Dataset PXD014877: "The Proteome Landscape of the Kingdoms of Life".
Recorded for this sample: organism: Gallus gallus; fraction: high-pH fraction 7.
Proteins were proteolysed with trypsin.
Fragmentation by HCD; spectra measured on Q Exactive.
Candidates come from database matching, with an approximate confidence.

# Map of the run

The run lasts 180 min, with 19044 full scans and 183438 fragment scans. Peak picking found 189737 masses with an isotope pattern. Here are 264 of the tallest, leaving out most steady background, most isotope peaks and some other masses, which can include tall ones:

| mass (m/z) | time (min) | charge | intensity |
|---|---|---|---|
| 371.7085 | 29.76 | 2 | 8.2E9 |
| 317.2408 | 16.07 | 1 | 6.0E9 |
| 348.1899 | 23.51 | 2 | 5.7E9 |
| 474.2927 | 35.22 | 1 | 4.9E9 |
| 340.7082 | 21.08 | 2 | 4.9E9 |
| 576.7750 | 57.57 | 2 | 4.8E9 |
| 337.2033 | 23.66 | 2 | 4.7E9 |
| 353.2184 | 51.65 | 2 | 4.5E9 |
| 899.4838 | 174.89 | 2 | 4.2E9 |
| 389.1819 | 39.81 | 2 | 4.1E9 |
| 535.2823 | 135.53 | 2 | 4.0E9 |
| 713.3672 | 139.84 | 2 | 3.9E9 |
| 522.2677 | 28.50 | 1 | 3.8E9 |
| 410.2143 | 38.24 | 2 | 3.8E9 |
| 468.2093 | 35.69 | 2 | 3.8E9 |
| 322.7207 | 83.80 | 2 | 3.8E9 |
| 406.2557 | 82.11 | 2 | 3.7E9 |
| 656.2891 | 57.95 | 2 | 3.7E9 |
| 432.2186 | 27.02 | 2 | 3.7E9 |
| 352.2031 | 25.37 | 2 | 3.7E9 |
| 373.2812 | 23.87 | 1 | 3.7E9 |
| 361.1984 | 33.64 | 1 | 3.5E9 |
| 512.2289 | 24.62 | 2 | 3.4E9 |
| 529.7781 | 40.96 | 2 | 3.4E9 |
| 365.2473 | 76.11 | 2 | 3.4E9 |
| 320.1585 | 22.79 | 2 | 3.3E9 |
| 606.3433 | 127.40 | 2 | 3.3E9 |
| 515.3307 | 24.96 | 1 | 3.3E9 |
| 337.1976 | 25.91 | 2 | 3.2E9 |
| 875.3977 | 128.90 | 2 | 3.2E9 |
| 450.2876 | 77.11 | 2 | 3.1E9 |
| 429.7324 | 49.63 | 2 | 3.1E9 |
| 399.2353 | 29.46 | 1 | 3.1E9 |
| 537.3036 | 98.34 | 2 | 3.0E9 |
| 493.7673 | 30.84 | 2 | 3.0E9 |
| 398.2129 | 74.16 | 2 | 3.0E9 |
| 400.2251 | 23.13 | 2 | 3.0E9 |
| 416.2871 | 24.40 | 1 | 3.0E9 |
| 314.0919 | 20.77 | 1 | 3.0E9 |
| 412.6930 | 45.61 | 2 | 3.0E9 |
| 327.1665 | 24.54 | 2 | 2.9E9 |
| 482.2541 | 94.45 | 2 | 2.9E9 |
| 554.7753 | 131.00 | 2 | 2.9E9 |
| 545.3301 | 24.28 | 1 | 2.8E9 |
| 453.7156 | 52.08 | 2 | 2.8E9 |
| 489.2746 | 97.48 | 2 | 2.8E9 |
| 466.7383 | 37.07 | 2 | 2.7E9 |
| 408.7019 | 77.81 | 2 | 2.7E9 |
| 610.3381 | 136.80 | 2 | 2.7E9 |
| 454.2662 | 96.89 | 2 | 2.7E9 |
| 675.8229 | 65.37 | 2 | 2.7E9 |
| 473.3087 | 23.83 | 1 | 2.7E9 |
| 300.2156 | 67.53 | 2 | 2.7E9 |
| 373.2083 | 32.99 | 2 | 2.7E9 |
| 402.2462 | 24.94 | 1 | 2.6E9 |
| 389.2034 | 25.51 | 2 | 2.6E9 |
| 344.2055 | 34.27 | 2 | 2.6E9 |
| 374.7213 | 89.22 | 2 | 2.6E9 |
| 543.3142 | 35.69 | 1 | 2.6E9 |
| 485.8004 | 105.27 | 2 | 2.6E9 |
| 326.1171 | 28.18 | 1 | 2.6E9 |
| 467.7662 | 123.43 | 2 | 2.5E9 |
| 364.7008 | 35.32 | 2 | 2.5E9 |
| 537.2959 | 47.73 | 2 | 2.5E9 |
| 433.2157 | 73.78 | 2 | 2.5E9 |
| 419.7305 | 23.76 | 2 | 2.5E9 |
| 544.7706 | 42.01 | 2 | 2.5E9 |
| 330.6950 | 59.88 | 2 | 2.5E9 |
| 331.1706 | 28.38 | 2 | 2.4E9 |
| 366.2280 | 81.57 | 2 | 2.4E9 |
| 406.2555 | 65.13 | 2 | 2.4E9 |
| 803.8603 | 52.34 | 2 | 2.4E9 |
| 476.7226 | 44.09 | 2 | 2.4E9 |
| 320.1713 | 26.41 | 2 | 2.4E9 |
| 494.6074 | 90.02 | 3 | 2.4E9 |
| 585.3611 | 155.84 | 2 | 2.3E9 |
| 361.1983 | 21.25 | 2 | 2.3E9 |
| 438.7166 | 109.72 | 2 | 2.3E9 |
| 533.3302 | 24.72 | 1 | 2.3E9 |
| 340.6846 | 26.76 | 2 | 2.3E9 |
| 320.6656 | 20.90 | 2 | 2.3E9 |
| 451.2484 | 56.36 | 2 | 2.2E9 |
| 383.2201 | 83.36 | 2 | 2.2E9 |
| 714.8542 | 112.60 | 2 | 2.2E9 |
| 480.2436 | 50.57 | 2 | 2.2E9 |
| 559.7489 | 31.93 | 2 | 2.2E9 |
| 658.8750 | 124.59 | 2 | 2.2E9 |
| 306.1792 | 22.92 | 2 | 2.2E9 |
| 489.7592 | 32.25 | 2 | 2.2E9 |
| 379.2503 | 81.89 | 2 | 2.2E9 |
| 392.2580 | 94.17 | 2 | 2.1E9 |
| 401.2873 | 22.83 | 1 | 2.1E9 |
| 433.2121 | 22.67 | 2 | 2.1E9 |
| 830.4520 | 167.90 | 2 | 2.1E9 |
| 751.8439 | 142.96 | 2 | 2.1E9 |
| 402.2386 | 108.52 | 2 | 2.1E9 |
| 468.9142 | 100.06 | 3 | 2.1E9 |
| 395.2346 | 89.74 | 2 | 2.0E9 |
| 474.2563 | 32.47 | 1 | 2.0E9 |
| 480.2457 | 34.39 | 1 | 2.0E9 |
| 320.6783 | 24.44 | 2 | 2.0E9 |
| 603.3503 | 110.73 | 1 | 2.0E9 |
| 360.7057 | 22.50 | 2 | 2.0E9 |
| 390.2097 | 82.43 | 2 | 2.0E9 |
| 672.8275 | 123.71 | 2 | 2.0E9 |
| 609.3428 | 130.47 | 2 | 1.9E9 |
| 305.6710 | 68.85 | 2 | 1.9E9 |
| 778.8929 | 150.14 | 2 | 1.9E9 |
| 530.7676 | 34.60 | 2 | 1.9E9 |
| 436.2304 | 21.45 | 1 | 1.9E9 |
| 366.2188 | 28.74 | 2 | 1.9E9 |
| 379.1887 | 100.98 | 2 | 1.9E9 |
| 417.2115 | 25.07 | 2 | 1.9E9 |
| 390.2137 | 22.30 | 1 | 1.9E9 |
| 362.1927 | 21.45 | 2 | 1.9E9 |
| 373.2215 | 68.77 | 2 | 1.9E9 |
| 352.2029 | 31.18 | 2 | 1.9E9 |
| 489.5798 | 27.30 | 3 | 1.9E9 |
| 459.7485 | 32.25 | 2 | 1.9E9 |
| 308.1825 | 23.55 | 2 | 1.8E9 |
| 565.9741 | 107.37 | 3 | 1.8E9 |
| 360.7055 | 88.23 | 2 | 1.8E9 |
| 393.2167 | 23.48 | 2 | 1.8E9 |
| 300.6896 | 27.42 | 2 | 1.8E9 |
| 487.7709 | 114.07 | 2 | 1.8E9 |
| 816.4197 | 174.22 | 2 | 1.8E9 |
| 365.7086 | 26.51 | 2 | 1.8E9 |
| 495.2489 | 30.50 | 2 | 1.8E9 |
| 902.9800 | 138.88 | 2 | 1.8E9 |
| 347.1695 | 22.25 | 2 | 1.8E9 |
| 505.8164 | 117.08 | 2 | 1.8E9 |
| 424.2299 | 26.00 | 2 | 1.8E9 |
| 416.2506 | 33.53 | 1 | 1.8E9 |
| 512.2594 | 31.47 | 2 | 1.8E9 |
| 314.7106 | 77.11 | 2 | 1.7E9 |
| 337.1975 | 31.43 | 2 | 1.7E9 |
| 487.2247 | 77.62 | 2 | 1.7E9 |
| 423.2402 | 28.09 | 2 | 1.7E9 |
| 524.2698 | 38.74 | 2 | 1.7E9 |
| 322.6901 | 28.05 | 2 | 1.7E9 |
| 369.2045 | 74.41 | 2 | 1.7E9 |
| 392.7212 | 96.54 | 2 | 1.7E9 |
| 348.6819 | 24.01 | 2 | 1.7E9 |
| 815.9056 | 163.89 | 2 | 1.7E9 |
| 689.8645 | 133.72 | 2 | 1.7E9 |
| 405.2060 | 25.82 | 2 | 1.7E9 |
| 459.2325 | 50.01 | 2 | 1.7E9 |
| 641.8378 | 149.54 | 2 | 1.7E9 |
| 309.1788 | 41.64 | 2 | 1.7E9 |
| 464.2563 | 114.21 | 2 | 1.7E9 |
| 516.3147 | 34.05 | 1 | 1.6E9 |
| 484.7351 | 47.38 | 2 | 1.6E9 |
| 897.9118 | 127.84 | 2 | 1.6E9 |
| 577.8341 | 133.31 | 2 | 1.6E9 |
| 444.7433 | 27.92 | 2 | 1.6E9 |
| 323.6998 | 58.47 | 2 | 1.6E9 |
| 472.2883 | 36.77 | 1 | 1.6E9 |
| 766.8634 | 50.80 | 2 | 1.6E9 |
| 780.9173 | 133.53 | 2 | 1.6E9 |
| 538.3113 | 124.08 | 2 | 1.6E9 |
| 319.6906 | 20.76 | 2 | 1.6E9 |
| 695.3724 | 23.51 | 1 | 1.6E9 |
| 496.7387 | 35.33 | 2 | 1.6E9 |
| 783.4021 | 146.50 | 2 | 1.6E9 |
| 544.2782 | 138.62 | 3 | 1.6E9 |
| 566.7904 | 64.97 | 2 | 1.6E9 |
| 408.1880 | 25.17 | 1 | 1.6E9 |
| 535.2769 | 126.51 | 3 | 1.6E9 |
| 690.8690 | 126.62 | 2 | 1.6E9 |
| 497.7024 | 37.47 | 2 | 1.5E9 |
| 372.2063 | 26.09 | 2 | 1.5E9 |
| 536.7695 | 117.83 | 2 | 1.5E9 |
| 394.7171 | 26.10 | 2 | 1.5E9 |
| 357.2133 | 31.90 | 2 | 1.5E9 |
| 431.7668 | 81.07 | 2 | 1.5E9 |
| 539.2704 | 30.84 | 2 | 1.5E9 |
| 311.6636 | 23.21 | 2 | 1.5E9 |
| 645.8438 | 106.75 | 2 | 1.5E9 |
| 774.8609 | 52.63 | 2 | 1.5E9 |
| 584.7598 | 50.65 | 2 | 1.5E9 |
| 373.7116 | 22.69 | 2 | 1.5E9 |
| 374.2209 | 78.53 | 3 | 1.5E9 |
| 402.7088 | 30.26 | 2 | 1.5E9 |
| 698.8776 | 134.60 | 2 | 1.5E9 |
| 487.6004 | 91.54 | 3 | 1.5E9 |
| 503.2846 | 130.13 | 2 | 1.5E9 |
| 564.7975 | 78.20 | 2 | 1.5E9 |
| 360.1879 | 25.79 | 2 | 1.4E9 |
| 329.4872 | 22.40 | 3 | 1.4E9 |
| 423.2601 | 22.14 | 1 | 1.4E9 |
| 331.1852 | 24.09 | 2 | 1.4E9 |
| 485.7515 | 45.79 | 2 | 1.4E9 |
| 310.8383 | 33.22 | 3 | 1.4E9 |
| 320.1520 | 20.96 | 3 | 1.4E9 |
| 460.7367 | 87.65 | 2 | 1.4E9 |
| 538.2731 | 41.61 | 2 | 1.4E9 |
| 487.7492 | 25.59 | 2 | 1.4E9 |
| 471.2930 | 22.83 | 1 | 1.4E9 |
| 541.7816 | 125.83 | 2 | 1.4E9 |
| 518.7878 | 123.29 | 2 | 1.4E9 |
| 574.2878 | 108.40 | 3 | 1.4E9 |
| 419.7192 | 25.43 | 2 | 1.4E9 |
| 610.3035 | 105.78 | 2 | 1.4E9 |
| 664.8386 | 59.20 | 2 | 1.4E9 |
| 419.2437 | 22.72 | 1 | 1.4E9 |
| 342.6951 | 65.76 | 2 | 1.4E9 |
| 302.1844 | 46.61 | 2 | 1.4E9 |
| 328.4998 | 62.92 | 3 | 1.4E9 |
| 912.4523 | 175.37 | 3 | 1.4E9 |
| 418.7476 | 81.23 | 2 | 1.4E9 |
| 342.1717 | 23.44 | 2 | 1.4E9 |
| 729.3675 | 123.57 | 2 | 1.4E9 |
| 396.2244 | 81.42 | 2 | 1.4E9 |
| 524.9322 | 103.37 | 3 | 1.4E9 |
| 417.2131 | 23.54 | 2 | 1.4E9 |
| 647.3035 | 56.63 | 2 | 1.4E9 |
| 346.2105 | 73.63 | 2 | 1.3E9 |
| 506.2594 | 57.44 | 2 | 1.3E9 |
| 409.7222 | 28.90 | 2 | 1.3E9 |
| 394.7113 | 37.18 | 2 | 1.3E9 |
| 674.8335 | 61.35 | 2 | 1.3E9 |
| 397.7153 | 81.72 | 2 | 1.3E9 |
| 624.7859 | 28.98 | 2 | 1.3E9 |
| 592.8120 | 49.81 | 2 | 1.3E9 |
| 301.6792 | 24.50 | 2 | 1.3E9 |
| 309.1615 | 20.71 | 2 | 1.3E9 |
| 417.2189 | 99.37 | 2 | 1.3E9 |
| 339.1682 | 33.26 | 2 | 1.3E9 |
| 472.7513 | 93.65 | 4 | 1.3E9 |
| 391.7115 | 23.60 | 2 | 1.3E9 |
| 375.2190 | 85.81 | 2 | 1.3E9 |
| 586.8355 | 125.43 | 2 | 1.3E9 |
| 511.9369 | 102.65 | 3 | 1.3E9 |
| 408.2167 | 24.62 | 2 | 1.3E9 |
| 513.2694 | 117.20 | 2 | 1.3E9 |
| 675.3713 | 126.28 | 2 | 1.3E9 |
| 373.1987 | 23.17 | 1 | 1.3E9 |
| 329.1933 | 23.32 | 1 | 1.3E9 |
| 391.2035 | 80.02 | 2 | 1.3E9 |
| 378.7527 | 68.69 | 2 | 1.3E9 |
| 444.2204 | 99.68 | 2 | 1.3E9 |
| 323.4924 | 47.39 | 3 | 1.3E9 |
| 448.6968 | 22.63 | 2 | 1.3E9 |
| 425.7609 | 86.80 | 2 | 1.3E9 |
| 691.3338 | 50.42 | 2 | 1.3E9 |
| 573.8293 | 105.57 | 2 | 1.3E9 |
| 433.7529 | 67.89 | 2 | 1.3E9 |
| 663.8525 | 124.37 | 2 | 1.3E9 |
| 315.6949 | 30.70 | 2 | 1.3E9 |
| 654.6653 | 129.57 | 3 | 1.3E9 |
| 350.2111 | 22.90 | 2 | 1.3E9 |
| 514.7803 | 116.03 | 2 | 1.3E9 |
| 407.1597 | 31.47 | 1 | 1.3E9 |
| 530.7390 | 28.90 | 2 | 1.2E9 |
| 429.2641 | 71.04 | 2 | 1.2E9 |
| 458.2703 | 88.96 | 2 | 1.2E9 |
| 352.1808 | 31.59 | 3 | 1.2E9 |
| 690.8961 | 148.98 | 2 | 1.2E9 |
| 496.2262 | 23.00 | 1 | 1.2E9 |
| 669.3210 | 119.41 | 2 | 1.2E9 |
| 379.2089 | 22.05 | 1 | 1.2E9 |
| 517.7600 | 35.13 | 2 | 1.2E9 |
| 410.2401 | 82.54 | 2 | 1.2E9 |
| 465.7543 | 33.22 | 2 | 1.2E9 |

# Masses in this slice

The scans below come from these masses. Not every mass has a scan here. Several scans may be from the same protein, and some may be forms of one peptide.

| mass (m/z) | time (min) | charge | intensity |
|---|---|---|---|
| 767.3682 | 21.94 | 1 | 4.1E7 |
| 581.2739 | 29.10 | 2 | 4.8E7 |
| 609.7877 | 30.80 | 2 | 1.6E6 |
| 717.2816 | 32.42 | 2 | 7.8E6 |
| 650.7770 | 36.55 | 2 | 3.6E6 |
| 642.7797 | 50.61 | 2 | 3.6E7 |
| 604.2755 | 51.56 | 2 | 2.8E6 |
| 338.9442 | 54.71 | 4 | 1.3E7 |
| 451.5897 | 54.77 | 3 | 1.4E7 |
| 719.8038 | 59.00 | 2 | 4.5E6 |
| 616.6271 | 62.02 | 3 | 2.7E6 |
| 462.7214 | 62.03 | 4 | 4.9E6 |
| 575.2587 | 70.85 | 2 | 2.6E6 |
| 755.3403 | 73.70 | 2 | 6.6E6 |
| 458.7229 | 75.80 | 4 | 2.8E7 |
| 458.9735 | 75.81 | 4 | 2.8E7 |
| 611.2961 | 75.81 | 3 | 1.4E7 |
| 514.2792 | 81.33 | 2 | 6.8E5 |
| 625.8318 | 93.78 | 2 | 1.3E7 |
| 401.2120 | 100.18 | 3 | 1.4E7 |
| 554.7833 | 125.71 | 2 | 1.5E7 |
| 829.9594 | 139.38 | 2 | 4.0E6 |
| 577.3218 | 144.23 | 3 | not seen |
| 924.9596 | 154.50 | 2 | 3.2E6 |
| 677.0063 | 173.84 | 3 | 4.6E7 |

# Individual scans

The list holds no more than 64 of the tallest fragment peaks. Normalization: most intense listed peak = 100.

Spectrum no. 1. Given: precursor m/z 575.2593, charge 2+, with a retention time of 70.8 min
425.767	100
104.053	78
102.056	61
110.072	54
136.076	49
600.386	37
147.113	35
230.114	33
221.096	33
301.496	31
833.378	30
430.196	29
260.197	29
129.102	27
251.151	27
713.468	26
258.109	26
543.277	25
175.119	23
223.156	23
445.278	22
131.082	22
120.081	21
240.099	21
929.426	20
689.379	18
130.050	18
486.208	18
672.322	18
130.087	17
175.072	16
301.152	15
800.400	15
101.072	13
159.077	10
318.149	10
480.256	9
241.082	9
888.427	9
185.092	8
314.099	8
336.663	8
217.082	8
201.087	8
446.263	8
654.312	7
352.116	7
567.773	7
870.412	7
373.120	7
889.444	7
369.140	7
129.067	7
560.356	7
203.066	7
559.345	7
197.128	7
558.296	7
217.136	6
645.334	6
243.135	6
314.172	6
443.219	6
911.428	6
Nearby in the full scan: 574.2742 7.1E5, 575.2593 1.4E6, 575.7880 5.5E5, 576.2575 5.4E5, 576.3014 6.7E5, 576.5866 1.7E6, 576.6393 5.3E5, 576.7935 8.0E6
Proposed sequence: TQAEIEQEMA
Certainty: 0.99
Fragment ions:
221.096 → y2
230.114 → b2
301.152 → b3
430.196 → b4
543.277 → b5
672.322 → b6
929.426 → b8
654.312 → b6-18
911.428 → b8-18
314.172 → internal AEI
101.072 → immonium Q
102.056 → immonium E
104.053 → immonium M

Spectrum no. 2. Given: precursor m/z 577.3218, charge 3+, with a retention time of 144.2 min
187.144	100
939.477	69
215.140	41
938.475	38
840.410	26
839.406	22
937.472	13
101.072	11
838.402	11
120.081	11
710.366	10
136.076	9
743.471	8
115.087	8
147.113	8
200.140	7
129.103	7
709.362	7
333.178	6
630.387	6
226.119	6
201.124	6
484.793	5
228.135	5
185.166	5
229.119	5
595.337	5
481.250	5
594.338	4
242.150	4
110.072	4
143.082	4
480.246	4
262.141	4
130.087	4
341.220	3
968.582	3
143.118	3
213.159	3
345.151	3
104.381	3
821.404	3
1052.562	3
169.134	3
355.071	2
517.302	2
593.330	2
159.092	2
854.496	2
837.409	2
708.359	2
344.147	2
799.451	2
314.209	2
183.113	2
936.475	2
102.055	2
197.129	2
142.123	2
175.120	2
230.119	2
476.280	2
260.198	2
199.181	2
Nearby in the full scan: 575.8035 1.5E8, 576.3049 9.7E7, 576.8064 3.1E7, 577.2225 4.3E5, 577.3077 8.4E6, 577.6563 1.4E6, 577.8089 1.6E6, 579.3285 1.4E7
Proposed sequence: AALQYTNPQLLEQLK
Certainty: 0.90
Fragment ions:
147.113 → y1
260.198 → y2
517.302 → y4
630.387 → y5
743.471 → y6
968.582 → y8
484.793 → y8^2+
143.082 → b2
129.103 → y1-18
130.087 → y1-17
854.496 → y7-17
476.280 → y8-17^2+
115.087 → a2
101.072 → immonium Q
102.055 → immonium E
136.076 → immonium Y

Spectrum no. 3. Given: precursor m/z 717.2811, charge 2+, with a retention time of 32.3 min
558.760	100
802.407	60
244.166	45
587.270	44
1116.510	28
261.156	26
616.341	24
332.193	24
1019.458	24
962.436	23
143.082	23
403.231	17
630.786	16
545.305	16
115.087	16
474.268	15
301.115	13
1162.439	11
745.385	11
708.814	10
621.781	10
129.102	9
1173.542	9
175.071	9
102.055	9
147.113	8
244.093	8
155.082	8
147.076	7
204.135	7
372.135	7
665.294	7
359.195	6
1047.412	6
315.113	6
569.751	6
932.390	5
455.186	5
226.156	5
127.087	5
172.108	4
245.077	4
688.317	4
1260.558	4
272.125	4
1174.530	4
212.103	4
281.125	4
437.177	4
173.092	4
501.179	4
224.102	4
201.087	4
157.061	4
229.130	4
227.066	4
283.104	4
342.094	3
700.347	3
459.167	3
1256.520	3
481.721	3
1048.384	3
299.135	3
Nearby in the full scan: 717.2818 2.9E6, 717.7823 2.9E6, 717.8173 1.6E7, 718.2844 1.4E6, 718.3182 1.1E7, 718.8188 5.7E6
Proposed sequence: AAEDDEDDDVDPK
Certainty: 0.99
Fragment ions:
147.113 → y1
244.166 → y2
359.195 → y3
688.317 → y6
932.390 → y8
1047.412 → y9
1162.439 → y10
143.082 → b2
272.125 → b3
129.102 → y1-18
226.156 → y2-18
115.087 → a2
102.055 → immonium E

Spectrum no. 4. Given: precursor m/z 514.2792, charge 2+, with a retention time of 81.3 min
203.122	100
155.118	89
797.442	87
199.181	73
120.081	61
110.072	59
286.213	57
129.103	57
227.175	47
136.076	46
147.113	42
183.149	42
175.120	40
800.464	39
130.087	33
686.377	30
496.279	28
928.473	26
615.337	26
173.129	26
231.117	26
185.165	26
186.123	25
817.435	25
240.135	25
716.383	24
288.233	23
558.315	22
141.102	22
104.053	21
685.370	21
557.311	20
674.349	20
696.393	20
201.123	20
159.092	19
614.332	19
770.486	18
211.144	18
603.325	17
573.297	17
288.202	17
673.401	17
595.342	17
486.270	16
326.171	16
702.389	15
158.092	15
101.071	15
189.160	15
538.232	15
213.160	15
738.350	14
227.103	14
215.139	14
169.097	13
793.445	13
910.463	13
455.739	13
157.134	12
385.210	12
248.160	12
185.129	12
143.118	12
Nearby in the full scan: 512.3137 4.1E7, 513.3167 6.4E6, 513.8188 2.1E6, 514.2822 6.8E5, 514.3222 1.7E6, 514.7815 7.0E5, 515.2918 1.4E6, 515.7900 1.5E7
Proposed sequence: VMTTVTFTK
Certainty: 0.99
Fragment ions:
147.113 → y1
248.160 → y2
496.279 → y4
595.342 → y5
696.393 → y6
797.442 → y7
928.473 → y8
231.117 → b2
129.103 → y1-18
130.087 → y1-17
910.463 → y8-18
455.739 → y8-18^2+
203.122 → a2
104.053 → immonium M
120.081 → immonium F

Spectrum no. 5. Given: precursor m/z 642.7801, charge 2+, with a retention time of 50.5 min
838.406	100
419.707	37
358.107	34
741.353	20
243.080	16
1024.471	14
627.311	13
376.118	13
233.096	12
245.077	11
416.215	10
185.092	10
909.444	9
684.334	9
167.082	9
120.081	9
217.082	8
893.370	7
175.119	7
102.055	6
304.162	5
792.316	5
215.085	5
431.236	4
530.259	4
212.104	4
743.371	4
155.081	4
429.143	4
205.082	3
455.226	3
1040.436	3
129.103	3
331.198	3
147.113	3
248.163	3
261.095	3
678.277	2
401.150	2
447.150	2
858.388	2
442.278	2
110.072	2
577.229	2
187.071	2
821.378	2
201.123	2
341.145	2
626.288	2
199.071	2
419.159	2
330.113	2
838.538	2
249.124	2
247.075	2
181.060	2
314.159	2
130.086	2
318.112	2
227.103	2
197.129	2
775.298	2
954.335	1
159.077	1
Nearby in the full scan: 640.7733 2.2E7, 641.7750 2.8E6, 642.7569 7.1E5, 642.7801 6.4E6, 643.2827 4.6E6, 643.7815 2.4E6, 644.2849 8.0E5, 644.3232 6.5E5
Proposed sequence: EMDAPGGPPEER
Certainty: 0.99
Fragment ions:
175.119 → y1
304.162 → y2
530.259 → y4
627.311 → y5
684.334 → y6
741.353 → y7
838.406 → y8
419.707 → y8^2+
909.444 → y9
455.226 → y9^2+
1024.471 → y10
376.118 → b3
821.378 → y8-17
243.080 → b2-18
358.107 → b3-18
429.143 → b4-18
102.055 → a1
233.096 → a2
155.081 → internal PG
159.077 → internal DA-28
187.071 → internal DA
212.104 → internal PGG
227.103 → internal PE
247.075 → internal MD
318.112 → internal MDA
341.145 → internal DAPG

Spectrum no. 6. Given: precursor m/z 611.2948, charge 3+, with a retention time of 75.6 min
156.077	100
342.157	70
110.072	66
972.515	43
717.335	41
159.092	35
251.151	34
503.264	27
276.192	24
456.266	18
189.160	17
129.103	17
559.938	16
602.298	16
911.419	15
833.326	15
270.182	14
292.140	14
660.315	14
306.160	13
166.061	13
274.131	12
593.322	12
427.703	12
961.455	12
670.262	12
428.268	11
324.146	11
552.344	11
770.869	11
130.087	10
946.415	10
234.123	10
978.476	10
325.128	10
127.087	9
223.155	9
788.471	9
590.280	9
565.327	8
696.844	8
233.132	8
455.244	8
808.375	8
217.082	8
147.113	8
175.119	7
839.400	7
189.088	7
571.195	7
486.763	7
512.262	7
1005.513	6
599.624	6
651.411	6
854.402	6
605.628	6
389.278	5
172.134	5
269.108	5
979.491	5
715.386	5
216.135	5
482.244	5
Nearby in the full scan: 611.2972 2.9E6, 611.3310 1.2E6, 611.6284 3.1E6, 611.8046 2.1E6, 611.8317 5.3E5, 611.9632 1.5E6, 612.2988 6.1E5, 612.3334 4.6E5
Proposed sequence: GPHMQSGLLGHGPQEMR
Certainty: 0.99
Fragment ions:
175.119 → y1
306.160 → y2
660.315 → y5
717.335 → y6
854.402 → y7
427.703 → y7^2+
911.419 → y8
770.869 → y14^2+
839.400 → y15^2+
559.938 → y15^3+
292.140 → b3
808.375 → b8
978.476 → b10
696.844 → y13-17^2+
274.131 → b3-18
961.455 → b10-17
127.087 → a2
605.628 → p-17^3+
110.072 → immonium H

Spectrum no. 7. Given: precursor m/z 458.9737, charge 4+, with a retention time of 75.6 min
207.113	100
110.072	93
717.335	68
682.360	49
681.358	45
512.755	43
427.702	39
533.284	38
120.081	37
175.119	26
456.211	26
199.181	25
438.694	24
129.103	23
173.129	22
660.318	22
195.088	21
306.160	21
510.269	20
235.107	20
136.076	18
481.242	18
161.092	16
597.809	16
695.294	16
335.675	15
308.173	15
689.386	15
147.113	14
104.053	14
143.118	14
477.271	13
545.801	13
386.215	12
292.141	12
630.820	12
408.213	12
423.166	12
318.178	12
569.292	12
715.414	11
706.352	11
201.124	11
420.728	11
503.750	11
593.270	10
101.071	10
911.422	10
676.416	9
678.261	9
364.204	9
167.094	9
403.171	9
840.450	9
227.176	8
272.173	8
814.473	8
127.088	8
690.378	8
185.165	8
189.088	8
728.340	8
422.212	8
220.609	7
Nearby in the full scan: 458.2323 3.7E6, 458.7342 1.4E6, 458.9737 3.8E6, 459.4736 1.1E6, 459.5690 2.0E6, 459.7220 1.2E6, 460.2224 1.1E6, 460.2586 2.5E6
Proposed sequence: GPHMQSGLLGHGPQEMR as its M+1 isotope
Certainty: 0.99
Fragment ions:
175.119 → y1
306.160 → y2
660.318 → y5
717.335 → y6
427.702 → y7^2+
911.422 → y8
456.211 → y8^2+
512.755 → y9^2+
569.292 → y10^2+
597.809 → y11^2+
292.141 → b3
695.294 → b7
503.750 → y9-18^2+
678.261 → b7-17
127.088 → a2
308.173 → internal LGH
101.071 → immonium Q
104.053 → immonium M
110.072 → immonium H

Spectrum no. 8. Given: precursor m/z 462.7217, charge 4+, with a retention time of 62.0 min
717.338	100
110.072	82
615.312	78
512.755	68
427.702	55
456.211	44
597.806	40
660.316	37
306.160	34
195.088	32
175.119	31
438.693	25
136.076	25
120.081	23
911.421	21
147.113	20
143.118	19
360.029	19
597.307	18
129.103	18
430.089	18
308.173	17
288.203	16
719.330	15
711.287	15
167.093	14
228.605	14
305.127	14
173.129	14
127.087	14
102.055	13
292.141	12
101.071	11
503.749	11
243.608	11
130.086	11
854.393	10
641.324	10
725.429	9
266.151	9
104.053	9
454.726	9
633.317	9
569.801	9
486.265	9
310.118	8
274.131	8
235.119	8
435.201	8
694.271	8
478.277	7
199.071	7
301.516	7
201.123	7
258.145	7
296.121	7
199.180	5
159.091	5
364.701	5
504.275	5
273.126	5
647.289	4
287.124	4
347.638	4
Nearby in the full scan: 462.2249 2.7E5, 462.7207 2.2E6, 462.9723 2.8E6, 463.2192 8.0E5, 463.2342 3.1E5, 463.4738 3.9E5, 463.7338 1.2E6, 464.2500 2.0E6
Compared with scan 6, this peptide measures about 16.00 Da heavier. Shared peaks include that scan's b3, y1, y2, y5, y6, y7, y7^2+ and y8.
Proposed sequence: GPHM[+15.9949]QSGLLGHGPQEMR
Certainty: 0.99
Fragment ions:
175.119 → y1
306.160 → y2
435.201 → y3
660.316 → y5
717.338 → y6
854.393 → y7
427.702 → y7^2+
911.421 → y8
456.211 → y8^2+
512.755 → y9^2+
597.806 → y11^2+
641.324 → y12^2+
292.141 → b3
711.287 → b7
273.126 → y4-18^2+
503.749 → y9-18^2+
274.131 → b3-18
647.289 → b7-64
694.271 → b7-17
347.638 → b7-17^2+
127.087 → a2
167.093 → internal GH-28
195.088 → internal GH
235.119 → internal PH
258.145 → internal SGL
308.173 → internal LGH
101.071 → immonium Q
102.055 → immonium E
104.053 → immonium M
110.072 → immonium H

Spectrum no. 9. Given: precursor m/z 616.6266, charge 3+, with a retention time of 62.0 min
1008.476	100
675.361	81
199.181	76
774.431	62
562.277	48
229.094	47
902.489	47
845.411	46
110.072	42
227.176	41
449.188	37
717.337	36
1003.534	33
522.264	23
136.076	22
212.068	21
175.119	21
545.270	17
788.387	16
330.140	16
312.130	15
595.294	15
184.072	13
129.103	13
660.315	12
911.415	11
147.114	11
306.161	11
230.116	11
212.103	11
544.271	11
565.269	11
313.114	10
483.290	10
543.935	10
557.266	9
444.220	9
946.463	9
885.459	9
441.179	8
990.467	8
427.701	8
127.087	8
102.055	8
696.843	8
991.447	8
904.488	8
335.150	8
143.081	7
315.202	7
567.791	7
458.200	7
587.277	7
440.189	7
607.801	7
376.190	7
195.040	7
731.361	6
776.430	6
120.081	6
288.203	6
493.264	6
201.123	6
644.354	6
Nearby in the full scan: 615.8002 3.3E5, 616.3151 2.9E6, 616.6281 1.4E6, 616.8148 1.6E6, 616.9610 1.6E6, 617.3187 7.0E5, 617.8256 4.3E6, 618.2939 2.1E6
Same neutral mass as scan 8, at another charge and at about the same time. The peaks in common include that scan's y1, y2, y5, y6, y7^2+ and y8.
Proposed sequence: GPHM[+15.9949]QSGLLGHGPQEMR
Certainty: 0.90
Fragment ions:
175.119 → y1
306.161 → y2
660.315 → y5
717.337 → y6
427.701 → y7^2+
911.415 → y8
565.269 → y15^3+
696.843 → y13-17^2+
557.266 → b11-18^2+
127.087 → a2
595.294 → p-64^3+
102.055 → immonium E
110.072 → immonium H
Likely co-fragmented peptide: NNTQVLINC[+57.0215]R, charge 2, m/z 616.32; its peaks: b2 229.094, b3 330.140, y2 335.150, b4 458.200, y4 562.277, y5 675.361, y6 774.431, y7 902.489, y8 1003.534

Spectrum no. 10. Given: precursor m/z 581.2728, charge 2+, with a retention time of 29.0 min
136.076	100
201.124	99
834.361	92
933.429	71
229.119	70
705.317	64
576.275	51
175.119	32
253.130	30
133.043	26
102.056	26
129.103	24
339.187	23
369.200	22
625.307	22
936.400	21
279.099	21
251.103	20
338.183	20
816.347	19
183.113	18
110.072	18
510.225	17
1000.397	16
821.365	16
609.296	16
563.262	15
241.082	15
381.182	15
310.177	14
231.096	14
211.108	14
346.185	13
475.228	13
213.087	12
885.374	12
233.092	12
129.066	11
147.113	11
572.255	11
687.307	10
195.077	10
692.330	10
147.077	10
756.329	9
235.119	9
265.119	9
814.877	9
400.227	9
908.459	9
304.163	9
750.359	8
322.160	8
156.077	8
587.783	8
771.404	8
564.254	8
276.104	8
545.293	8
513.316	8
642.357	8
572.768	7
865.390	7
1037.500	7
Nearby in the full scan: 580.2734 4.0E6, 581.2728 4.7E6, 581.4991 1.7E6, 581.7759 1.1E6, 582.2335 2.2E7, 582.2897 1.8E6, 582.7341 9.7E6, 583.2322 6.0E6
Proposed sequence: EVVEETENGR
Certainty: 0.99
Fragment ions:
175.119 → y1
346.185 → y3
475.228 → y4
576.275 → y5
705.317 → y6
834.361 → y7
933.429 → y8
229.119 → b2
211.108 → b2-18
310.177 → b3-18
102.056 → a1
201.124 → a2
213.087 → internal ET-18
231.096 → internal ET
Likely co-fragmented peptide: YDEM[+15.9949]VESM[+15.9949]K, charge 2, m/z 582.23; its peaks: y1 147.113, b2 279.099, y3 381.182, y4 510.225, y5 609.296, y6 756.329, y7 885.374, y8 1000.397

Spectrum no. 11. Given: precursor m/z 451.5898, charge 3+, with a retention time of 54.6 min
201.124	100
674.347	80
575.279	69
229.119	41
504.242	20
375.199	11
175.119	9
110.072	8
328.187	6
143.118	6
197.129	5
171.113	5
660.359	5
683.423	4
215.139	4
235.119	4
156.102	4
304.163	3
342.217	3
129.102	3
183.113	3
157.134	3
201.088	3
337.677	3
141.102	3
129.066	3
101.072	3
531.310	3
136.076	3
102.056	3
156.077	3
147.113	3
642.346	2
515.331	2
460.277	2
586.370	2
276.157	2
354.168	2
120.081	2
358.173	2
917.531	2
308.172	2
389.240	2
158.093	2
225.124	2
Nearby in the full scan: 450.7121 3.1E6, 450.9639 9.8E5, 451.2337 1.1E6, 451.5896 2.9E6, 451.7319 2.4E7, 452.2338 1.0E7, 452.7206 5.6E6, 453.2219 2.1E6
Proposed sequence: GAGLHPHPAQVLR
Certainty: 0.90
Fragment ions:
175.119 → y1
515.331 → y4
586.370 → y5
683.423 → y6
342.217 → y6^2+
917.531 → y8
129.066 → b2
375.199 → b8-18^2+
101.072 → a2
158.093 → a3
110.072 → immonium H

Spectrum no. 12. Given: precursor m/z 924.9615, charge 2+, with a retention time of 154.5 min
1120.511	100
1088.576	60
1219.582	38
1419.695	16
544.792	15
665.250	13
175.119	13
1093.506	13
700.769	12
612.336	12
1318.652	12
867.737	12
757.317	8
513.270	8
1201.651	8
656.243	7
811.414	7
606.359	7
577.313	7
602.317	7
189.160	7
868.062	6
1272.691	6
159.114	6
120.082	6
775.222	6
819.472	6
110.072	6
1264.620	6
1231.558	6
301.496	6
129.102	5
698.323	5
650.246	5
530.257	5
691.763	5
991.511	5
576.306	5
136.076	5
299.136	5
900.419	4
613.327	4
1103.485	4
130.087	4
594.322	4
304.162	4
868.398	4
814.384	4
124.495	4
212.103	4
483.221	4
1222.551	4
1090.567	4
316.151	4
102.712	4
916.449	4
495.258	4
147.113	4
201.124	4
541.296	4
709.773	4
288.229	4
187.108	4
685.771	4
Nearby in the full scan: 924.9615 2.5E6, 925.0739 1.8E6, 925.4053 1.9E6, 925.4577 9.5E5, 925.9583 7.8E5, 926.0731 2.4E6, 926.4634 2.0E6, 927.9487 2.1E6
Proposed sequence: ASASLTVVPTMFNPEER
Certainty: 0.90
Fragment ions:
175.119 → y1
304.162 → y2
530.257 → y4
1120.511 → y9
1219.582 → y10
1318.652 → y11
1419.695 → y12
1103.485 → y9-17
212.103 → b3-18
299.136 → b4-18
513.270 → b6-18
612.336 → b7-18
916.449 → p-17^2+
120.082 → immonium F

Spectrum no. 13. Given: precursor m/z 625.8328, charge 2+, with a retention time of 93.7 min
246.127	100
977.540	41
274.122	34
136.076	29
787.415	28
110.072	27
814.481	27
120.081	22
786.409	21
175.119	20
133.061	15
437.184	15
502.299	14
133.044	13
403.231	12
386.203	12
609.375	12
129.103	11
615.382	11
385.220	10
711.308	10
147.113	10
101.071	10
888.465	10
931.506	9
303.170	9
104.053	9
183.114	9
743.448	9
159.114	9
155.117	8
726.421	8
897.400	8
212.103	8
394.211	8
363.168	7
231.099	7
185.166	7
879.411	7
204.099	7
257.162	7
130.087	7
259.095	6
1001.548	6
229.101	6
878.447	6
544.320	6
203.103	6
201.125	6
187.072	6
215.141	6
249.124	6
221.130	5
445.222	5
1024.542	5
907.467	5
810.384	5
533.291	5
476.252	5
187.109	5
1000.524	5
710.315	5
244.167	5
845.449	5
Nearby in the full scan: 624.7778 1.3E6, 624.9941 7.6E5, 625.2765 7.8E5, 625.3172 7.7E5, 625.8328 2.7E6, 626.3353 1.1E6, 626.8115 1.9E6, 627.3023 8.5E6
Proposed sequence: C[+57.0215]LYAQLVQQK
Certainty: 0.99
Fragment ions:
147.113 → y1
403.231 → y3
502.299 → y4
615.382 → y5
743.448 → y6
814.481 → y7
977.540 → y8
274.122 → b2
437.184 → b3
129.103 → y1-18
130.087 → y1-17
257.162 → y2-18
385.220 → y3-18
386.203 → y3-17
726.421 → y6-17
133.044 → a1
246.127 → a2
363.168 → internal YAQ
476.252 → internal LYAQ
101.071 → immonium Q
136.076 → immonium Y

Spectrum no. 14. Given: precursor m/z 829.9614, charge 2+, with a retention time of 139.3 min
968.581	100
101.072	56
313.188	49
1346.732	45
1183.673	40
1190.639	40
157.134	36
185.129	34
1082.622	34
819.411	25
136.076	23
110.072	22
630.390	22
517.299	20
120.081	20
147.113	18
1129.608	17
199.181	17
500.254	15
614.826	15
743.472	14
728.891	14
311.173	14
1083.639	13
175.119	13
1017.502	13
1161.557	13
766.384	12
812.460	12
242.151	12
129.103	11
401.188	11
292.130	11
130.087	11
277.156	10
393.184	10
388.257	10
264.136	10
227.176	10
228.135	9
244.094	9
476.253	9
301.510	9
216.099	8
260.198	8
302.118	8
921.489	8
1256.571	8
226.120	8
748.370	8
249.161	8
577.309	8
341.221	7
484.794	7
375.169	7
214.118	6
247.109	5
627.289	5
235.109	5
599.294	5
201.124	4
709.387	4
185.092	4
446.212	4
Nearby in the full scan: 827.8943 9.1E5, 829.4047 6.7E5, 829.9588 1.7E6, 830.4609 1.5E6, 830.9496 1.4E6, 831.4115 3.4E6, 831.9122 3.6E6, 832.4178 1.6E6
Against scan 2, the neutral mass is about 71.04 Da lighter. Recurring here: that scan's y1, y2, y4, y5, y6, y8 and y8^2+.
Proposed sequence: ALQYTNPQLLEQLK
Certainty: 0.99
Fragment ions:
147.113 → y1
260.198 → y2
388.257 → y3
517.299 → y4
630.390 → y5
743.472 → y6
968.581 → y8
484.794 → y8^2+
1082.622 → y9
1183.673 → y10
1346.732 → y11
185.129 → b2
313.188 → b3
476.253 → b4
129.103 → y1-18
130.087 → y1-17
728.891 → y12-18^2+
157.134 → a2
199.181 → internal LL-28
216.099 → internal TN
226.120 → internal PQ
227.176 → internal LL
242.151 → internal LQ
264.136 → internal QY-28
292.130 → internal QY
709.387 → internal PQLLEQ
101.072 → immonium Q
136.076 → immonium Y

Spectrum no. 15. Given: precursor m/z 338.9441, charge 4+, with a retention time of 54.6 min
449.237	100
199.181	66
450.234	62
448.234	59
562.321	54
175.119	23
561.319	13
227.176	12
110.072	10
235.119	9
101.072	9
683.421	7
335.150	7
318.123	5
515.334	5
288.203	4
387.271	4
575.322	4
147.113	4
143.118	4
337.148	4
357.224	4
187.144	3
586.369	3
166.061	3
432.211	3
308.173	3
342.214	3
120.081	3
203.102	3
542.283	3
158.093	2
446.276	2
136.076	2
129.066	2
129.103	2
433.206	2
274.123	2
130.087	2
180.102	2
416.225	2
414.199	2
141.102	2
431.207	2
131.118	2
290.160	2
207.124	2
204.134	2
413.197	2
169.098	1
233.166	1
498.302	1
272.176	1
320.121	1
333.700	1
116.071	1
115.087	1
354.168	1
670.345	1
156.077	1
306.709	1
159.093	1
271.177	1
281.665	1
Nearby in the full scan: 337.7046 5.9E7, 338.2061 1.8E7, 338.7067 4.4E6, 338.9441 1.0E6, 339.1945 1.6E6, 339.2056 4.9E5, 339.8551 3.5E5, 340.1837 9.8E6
Same neutral mass as scan 11, at another charge and at about the same time. The peaks in common include scan 11's b2, y1, y4, y5, y6 and y6^2+.
Proposed sequence: GAGLHPHPAQVLR
Certainty: 0.90
Fragment ions:
175.119 → y1
288.203 → y2
387.271 → y3
515.334 → y4
586.369 → y5
683.421 → y6
342.214 → y6^2+
129.066 → b2
670.345 → b7
271.177 → y2-17
498.302 → y4-17
333.700 → y6-17^2+
101.072 → a2
158.093 → a3
110.072 → immonium H

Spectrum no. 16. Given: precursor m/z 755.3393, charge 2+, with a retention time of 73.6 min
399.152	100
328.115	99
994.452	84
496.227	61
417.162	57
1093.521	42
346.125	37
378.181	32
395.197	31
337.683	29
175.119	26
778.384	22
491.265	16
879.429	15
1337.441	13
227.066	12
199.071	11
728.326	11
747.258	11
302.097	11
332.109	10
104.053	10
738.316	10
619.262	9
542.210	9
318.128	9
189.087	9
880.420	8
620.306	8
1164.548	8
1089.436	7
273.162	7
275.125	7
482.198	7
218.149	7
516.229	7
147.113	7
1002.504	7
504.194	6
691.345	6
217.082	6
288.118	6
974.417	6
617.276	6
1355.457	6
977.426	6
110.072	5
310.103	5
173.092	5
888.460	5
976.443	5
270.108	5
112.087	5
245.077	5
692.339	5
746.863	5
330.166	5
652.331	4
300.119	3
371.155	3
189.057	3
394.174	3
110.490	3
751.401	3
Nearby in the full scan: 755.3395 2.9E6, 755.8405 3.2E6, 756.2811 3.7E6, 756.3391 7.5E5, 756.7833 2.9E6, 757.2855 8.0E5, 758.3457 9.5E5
Proposed sequence: [+42.0106]-SDTAVDTSAEIC[+57.0215]AK
Certainty: 0.99
Fragment ions:
147.113 → y1
218.149 → y2
378.181 → y3
491.265 → y4
620.306 → y5
691.345 → y6
778.384 → y7
879.429 → y8
994.452 → y9
1093.521 → y10
1164.548 → y11
245.077 → b2
346.125 → b3
417.162 → b4
516.229 → b5
976.443 → y9-18
977.426 → y9-17
227.066 → b2-18
328.115 → b3-18
399.152 → b4-18
217.082 → a2
318.128 → a3
173.092 → internal TA
189.087 → internal TS
270.108 → internal DTA-18
288.118 → internal DTA

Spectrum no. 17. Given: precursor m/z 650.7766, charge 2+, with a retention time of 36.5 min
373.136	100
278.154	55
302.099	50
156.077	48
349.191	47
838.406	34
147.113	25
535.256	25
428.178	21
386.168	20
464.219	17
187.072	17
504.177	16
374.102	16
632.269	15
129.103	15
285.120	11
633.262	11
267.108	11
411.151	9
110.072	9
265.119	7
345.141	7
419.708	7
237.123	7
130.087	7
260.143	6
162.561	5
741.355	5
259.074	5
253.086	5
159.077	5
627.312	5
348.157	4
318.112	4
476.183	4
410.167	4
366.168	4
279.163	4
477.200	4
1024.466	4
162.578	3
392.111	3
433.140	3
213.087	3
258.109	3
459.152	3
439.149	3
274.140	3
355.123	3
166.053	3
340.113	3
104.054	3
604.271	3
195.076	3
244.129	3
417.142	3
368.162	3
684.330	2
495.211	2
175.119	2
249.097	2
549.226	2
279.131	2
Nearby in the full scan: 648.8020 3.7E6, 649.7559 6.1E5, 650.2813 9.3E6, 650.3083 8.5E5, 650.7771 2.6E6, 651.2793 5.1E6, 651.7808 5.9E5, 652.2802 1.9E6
Relative to scan 5, this peptide measures about 15.99 Da heavier. Shared peaks include scan 5's y1, y5, y6, y7, y8, y8^2+ and y10. Shifted by that mass: that scan's b3 to 392.111.
Proposed sequence: EM[+15.9949]DAPGGPPEER
Certainty: 0.90
Fragment ions:
175.119 → y1
627.312 → y5
684.330 → y6
741.355 → y7
838.406 → y8
419.708 → y8^2+
1024.466 → y10
392.111 → b3
213.087 → b2-64
259.074 → b2-18
374.102 → b3-18
104.054 → immonium M

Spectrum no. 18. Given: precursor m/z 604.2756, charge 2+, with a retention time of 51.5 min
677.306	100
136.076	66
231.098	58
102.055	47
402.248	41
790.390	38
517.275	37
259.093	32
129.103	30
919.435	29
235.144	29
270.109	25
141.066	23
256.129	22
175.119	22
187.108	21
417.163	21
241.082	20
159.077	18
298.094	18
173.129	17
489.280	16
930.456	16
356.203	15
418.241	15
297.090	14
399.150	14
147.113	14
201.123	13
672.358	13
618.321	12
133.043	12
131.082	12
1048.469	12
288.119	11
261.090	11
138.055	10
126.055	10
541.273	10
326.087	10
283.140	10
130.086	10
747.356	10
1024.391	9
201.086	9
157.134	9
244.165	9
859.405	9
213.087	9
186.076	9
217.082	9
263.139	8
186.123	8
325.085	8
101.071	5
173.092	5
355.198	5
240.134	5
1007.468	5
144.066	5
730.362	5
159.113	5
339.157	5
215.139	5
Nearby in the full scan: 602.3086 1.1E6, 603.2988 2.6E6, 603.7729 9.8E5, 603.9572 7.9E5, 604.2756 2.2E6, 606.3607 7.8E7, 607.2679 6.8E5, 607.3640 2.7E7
Proposed sequence: no peptide assigned

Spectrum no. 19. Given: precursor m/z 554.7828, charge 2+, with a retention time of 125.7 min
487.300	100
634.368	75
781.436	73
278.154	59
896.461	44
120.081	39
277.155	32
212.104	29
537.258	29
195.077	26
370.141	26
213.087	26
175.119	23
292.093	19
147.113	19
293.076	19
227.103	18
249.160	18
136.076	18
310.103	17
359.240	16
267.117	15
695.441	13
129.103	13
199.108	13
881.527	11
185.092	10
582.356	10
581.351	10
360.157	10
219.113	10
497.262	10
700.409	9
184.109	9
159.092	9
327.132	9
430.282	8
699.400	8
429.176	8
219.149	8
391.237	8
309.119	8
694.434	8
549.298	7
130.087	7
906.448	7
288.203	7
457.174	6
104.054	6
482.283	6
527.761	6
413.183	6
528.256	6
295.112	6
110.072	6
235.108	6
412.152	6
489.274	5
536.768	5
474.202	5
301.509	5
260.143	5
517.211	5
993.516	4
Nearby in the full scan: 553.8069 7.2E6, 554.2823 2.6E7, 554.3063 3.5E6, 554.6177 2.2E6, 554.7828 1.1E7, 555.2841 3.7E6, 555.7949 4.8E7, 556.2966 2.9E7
Proposed sequence: NPDFFGAALR as its M+1 isotope
Certainty: 0.99
Fragment ions:
175.119 → y1
288.203 → y2
359.240 → y3
430.282 → y4
487.300 → y5
634.368 → y6
781.436 → y7
896.461 → y8
993.516 → y9
497.262 → y9^2+
212.104 → b2
327.132 → b3
474.202 → b4
195.077 → b2-17
309.119 → b3-18
310.103 → b3-17
457.174 → b4-17
184.109 → a2
185.092 → internal PD-28
213.087 → internal PD
360.157 → internal PDF
120.081 → immonium F

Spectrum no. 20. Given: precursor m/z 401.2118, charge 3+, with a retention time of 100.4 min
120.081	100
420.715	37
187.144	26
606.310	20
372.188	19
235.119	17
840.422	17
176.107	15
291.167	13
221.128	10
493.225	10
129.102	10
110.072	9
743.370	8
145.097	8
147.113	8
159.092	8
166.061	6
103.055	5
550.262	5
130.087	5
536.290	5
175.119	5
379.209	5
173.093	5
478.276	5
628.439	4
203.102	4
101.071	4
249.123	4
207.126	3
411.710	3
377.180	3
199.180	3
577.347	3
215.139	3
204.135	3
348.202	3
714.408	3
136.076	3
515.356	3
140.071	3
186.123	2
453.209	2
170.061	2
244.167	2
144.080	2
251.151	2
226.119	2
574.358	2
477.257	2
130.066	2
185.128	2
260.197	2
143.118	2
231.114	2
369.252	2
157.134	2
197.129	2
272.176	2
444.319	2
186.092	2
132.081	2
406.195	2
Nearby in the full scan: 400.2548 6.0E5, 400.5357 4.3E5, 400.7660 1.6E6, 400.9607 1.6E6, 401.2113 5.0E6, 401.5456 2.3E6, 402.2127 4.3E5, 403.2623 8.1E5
Proposed sequence: FTIPHLSDSGK
Certainty: 0.99
Fragment ions:
147.113 → y1
204.135 → y2
291.167 → y3
406.195 → y4
493.225 → y5
606.310 → y6
743.370 → y7
372.188 → y7^2+
840.422 → y8
420.715 → y8^2+
477.257 → y9^2+
249.123 → b2
129.102 → y1-18
130.087 → y1-17
186.123 → y2-18
411.710 → y8-18^2+
231.114 → b2-18
221.128 → a2
187.144 → internal TI-28
197.129 → internal TI-18
207.126 → internal PH-28
215.139 → internal TI
235.119 → internal PH
251.151 → internal HL
348.202 → internal IPH
453.209 → internal HLSD
550.262 → internal PHLSD
110.072 → immonium H
120.081 → immonium F

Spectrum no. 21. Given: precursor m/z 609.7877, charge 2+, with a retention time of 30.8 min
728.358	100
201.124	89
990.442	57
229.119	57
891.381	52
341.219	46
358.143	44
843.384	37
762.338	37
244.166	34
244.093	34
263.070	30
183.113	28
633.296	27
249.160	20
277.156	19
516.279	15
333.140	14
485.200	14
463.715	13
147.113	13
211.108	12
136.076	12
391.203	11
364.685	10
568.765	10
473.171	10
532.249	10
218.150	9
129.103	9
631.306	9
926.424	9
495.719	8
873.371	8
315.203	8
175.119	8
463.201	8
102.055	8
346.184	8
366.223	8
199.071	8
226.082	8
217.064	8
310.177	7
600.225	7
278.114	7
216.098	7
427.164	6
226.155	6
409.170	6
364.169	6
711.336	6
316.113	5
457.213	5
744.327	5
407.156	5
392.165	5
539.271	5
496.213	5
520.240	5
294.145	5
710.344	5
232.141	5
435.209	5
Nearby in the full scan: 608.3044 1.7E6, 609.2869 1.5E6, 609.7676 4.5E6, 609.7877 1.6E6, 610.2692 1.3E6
Against scan 10, this peptide measures about 57.03 Da heavier. The peaks in common include that scan's b2, y1 and y3. Shifted by that mass: that scan's y4 to 532.249, y5 to 633.296, y6 to 762.338, y7 to 891.381, y8 to 990.442.
Proposed sequence: EVVEETE[+57.0215]NGR
Certainty: 0.85
Fragment ions:
175.119 → y1
232.141 → y2
346.184 → y3
532.249 → y4
633.296 → y5
762.338 → y6
891.381 → y7
990.442 → y8
229.119 → b2
744.327 → y6-18
211.108 → b2-18
310.177 → b3-18
102.055 → a1
201.124 → a2

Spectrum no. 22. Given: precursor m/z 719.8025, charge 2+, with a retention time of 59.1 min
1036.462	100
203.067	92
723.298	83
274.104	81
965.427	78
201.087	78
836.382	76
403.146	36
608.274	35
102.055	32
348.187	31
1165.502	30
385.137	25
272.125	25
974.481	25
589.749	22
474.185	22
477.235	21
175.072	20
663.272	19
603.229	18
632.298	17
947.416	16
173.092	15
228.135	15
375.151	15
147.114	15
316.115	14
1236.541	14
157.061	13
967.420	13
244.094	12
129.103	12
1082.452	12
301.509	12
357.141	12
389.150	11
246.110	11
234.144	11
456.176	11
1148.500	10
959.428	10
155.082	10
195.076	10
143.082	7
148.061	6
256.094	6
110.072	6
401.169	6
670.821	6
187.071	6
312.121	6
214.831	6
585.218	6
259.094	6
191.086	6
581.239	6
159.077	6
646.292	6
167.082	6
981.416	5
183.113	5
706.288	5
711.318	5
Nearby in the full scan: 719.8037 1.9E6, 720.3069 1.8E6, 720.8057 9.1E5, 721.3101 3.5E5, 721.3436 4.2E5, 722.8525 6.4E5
Proposed sequence: SDAEAEIDMENSK
Certainty: 0.99
Fragment ions:
147.114 → y1
234.144 → y2
348.187 → y3
477.235 → y4
608.274 → y5
723.298 → y6
836.382 → y7
965.427 → y8
1036.462 → y9
1165.502 → y10
1236.541 → y11
203.067 → b2
274.104 → b3
403.146 → b4
474.185 → b5
603.229 → b6
129.103 → y1-18
947.416 → y8-18
256.094 → b3-18
385.137 → b4-18
456.176 → b5-18
585.218 → b6-18
175.072 → a2
246.110 → a3
375.151 → a4
159.077 → internal DA-28
173.092 → internal AE-28
187.071 → internal DA
201.087 → internal AE
244.094 → internal EN
272.125 → internal AEA
316.115 → internal DAE
401.169 → internal AEAE
102.055 → immonium E

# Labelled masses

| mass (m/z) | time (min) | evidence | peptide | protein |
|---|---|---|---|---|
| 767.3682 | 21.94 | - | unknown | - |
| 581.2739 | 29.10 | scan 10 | EVVEETENGR | PTMA |
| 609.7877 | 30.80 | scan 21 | EVVEETE[+57.0215]NGR | PTMA |
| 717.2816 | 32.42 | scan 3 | AAEDDEDDDVDPK | PTMA |
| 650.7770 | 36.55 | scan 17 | EM[+15.9949]DAPGGPPEER | WDR33 |
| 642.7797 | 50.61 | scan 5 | EMDAPGGPPEER | WDR33 |
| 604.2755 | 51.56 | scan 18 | unknown | - |
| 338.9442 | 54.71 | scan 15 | GAGLHPHPAQVLR | Itga5 |
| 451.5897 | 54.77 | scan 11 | GAGLHPHPAQVLR | Itga5 |
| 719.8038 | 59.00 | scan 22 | SDAEAEIDMENSK | TLN2 |
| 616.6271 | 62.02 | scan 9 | GPHM[+15.9949]QSGLLGHGPQEMR | WDR33 |
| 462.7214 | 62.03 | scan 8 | GPHM[+15.9949]QSGLLGHGPQEMR | WDR33 |
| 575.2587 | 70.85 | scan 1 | TQAEIEQEMA | WDR33 |
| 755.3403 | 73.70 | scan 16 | [+42.0106]-SDTAVDTSAEIC[+57.0215]AK | PTMA |
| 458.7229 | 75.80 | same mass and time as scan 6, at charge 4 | GPHMQSGLLGHGPQEMR | WDR33 |
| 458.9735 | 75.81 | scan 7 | GPHMQSGLLGHGPQEMR as its M+1 isotope | WDR33 |
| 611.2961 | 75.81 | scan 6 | GPHMQSGLLGHGPQEMR | WDR33 |
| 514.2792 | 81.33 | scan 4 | VMTTVTFTK | ECD |
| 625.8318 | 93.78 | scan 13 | C[+57.0215]LYAQLVQQK | ECD |
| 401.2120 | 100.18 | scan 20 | FTIPHLSDSGK | Itga5 |
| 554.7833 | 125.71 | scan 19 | NPDFFGAALR as its M+1 isotope | Itga5 |
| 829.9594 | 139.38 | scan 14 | ALQYTNPQLLEQLK | WDR33 |
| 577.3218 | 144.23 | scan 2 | AALQYTNPQLLEQLK | WDR33 |
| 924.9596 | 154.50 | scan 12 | ASASLTVVPTMFNPEER | Itga5 |
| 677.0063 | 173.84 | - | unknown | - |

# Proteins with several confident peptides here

- Scans 1, 2, 5, 6, 7, 8, 9, 14 and 17: 5 peptides of pre-mRNA 3' end processing protein WDR33 (WDR33, A0A8V0ZXY5). These scans cover residues 570-593, 836-852 and 1255-1266 of its 1345 residues.
- Scans 3, 10, 16 and 21: 3 peptides of Prothymosin alpha (PTMA, A0A1D5PPP9). These scans cover residues 2-15, 22-31 and 90-102 of its 110 residues.
- Scans 4 and 13: 2 peptides of Ecdysoneless cell cycle regulator (ECD, A0A8V0XZQ6). These scans cover residues 254-272 of its 638 residues.
- Scans 11, 12, 15, 19 and 20: 4 peptides of Integrin alpha 5 (Itga5, X2C5I8). These scans cover residues 433-445, 453-462, 496-512 and 752-762 of its 1053 residues.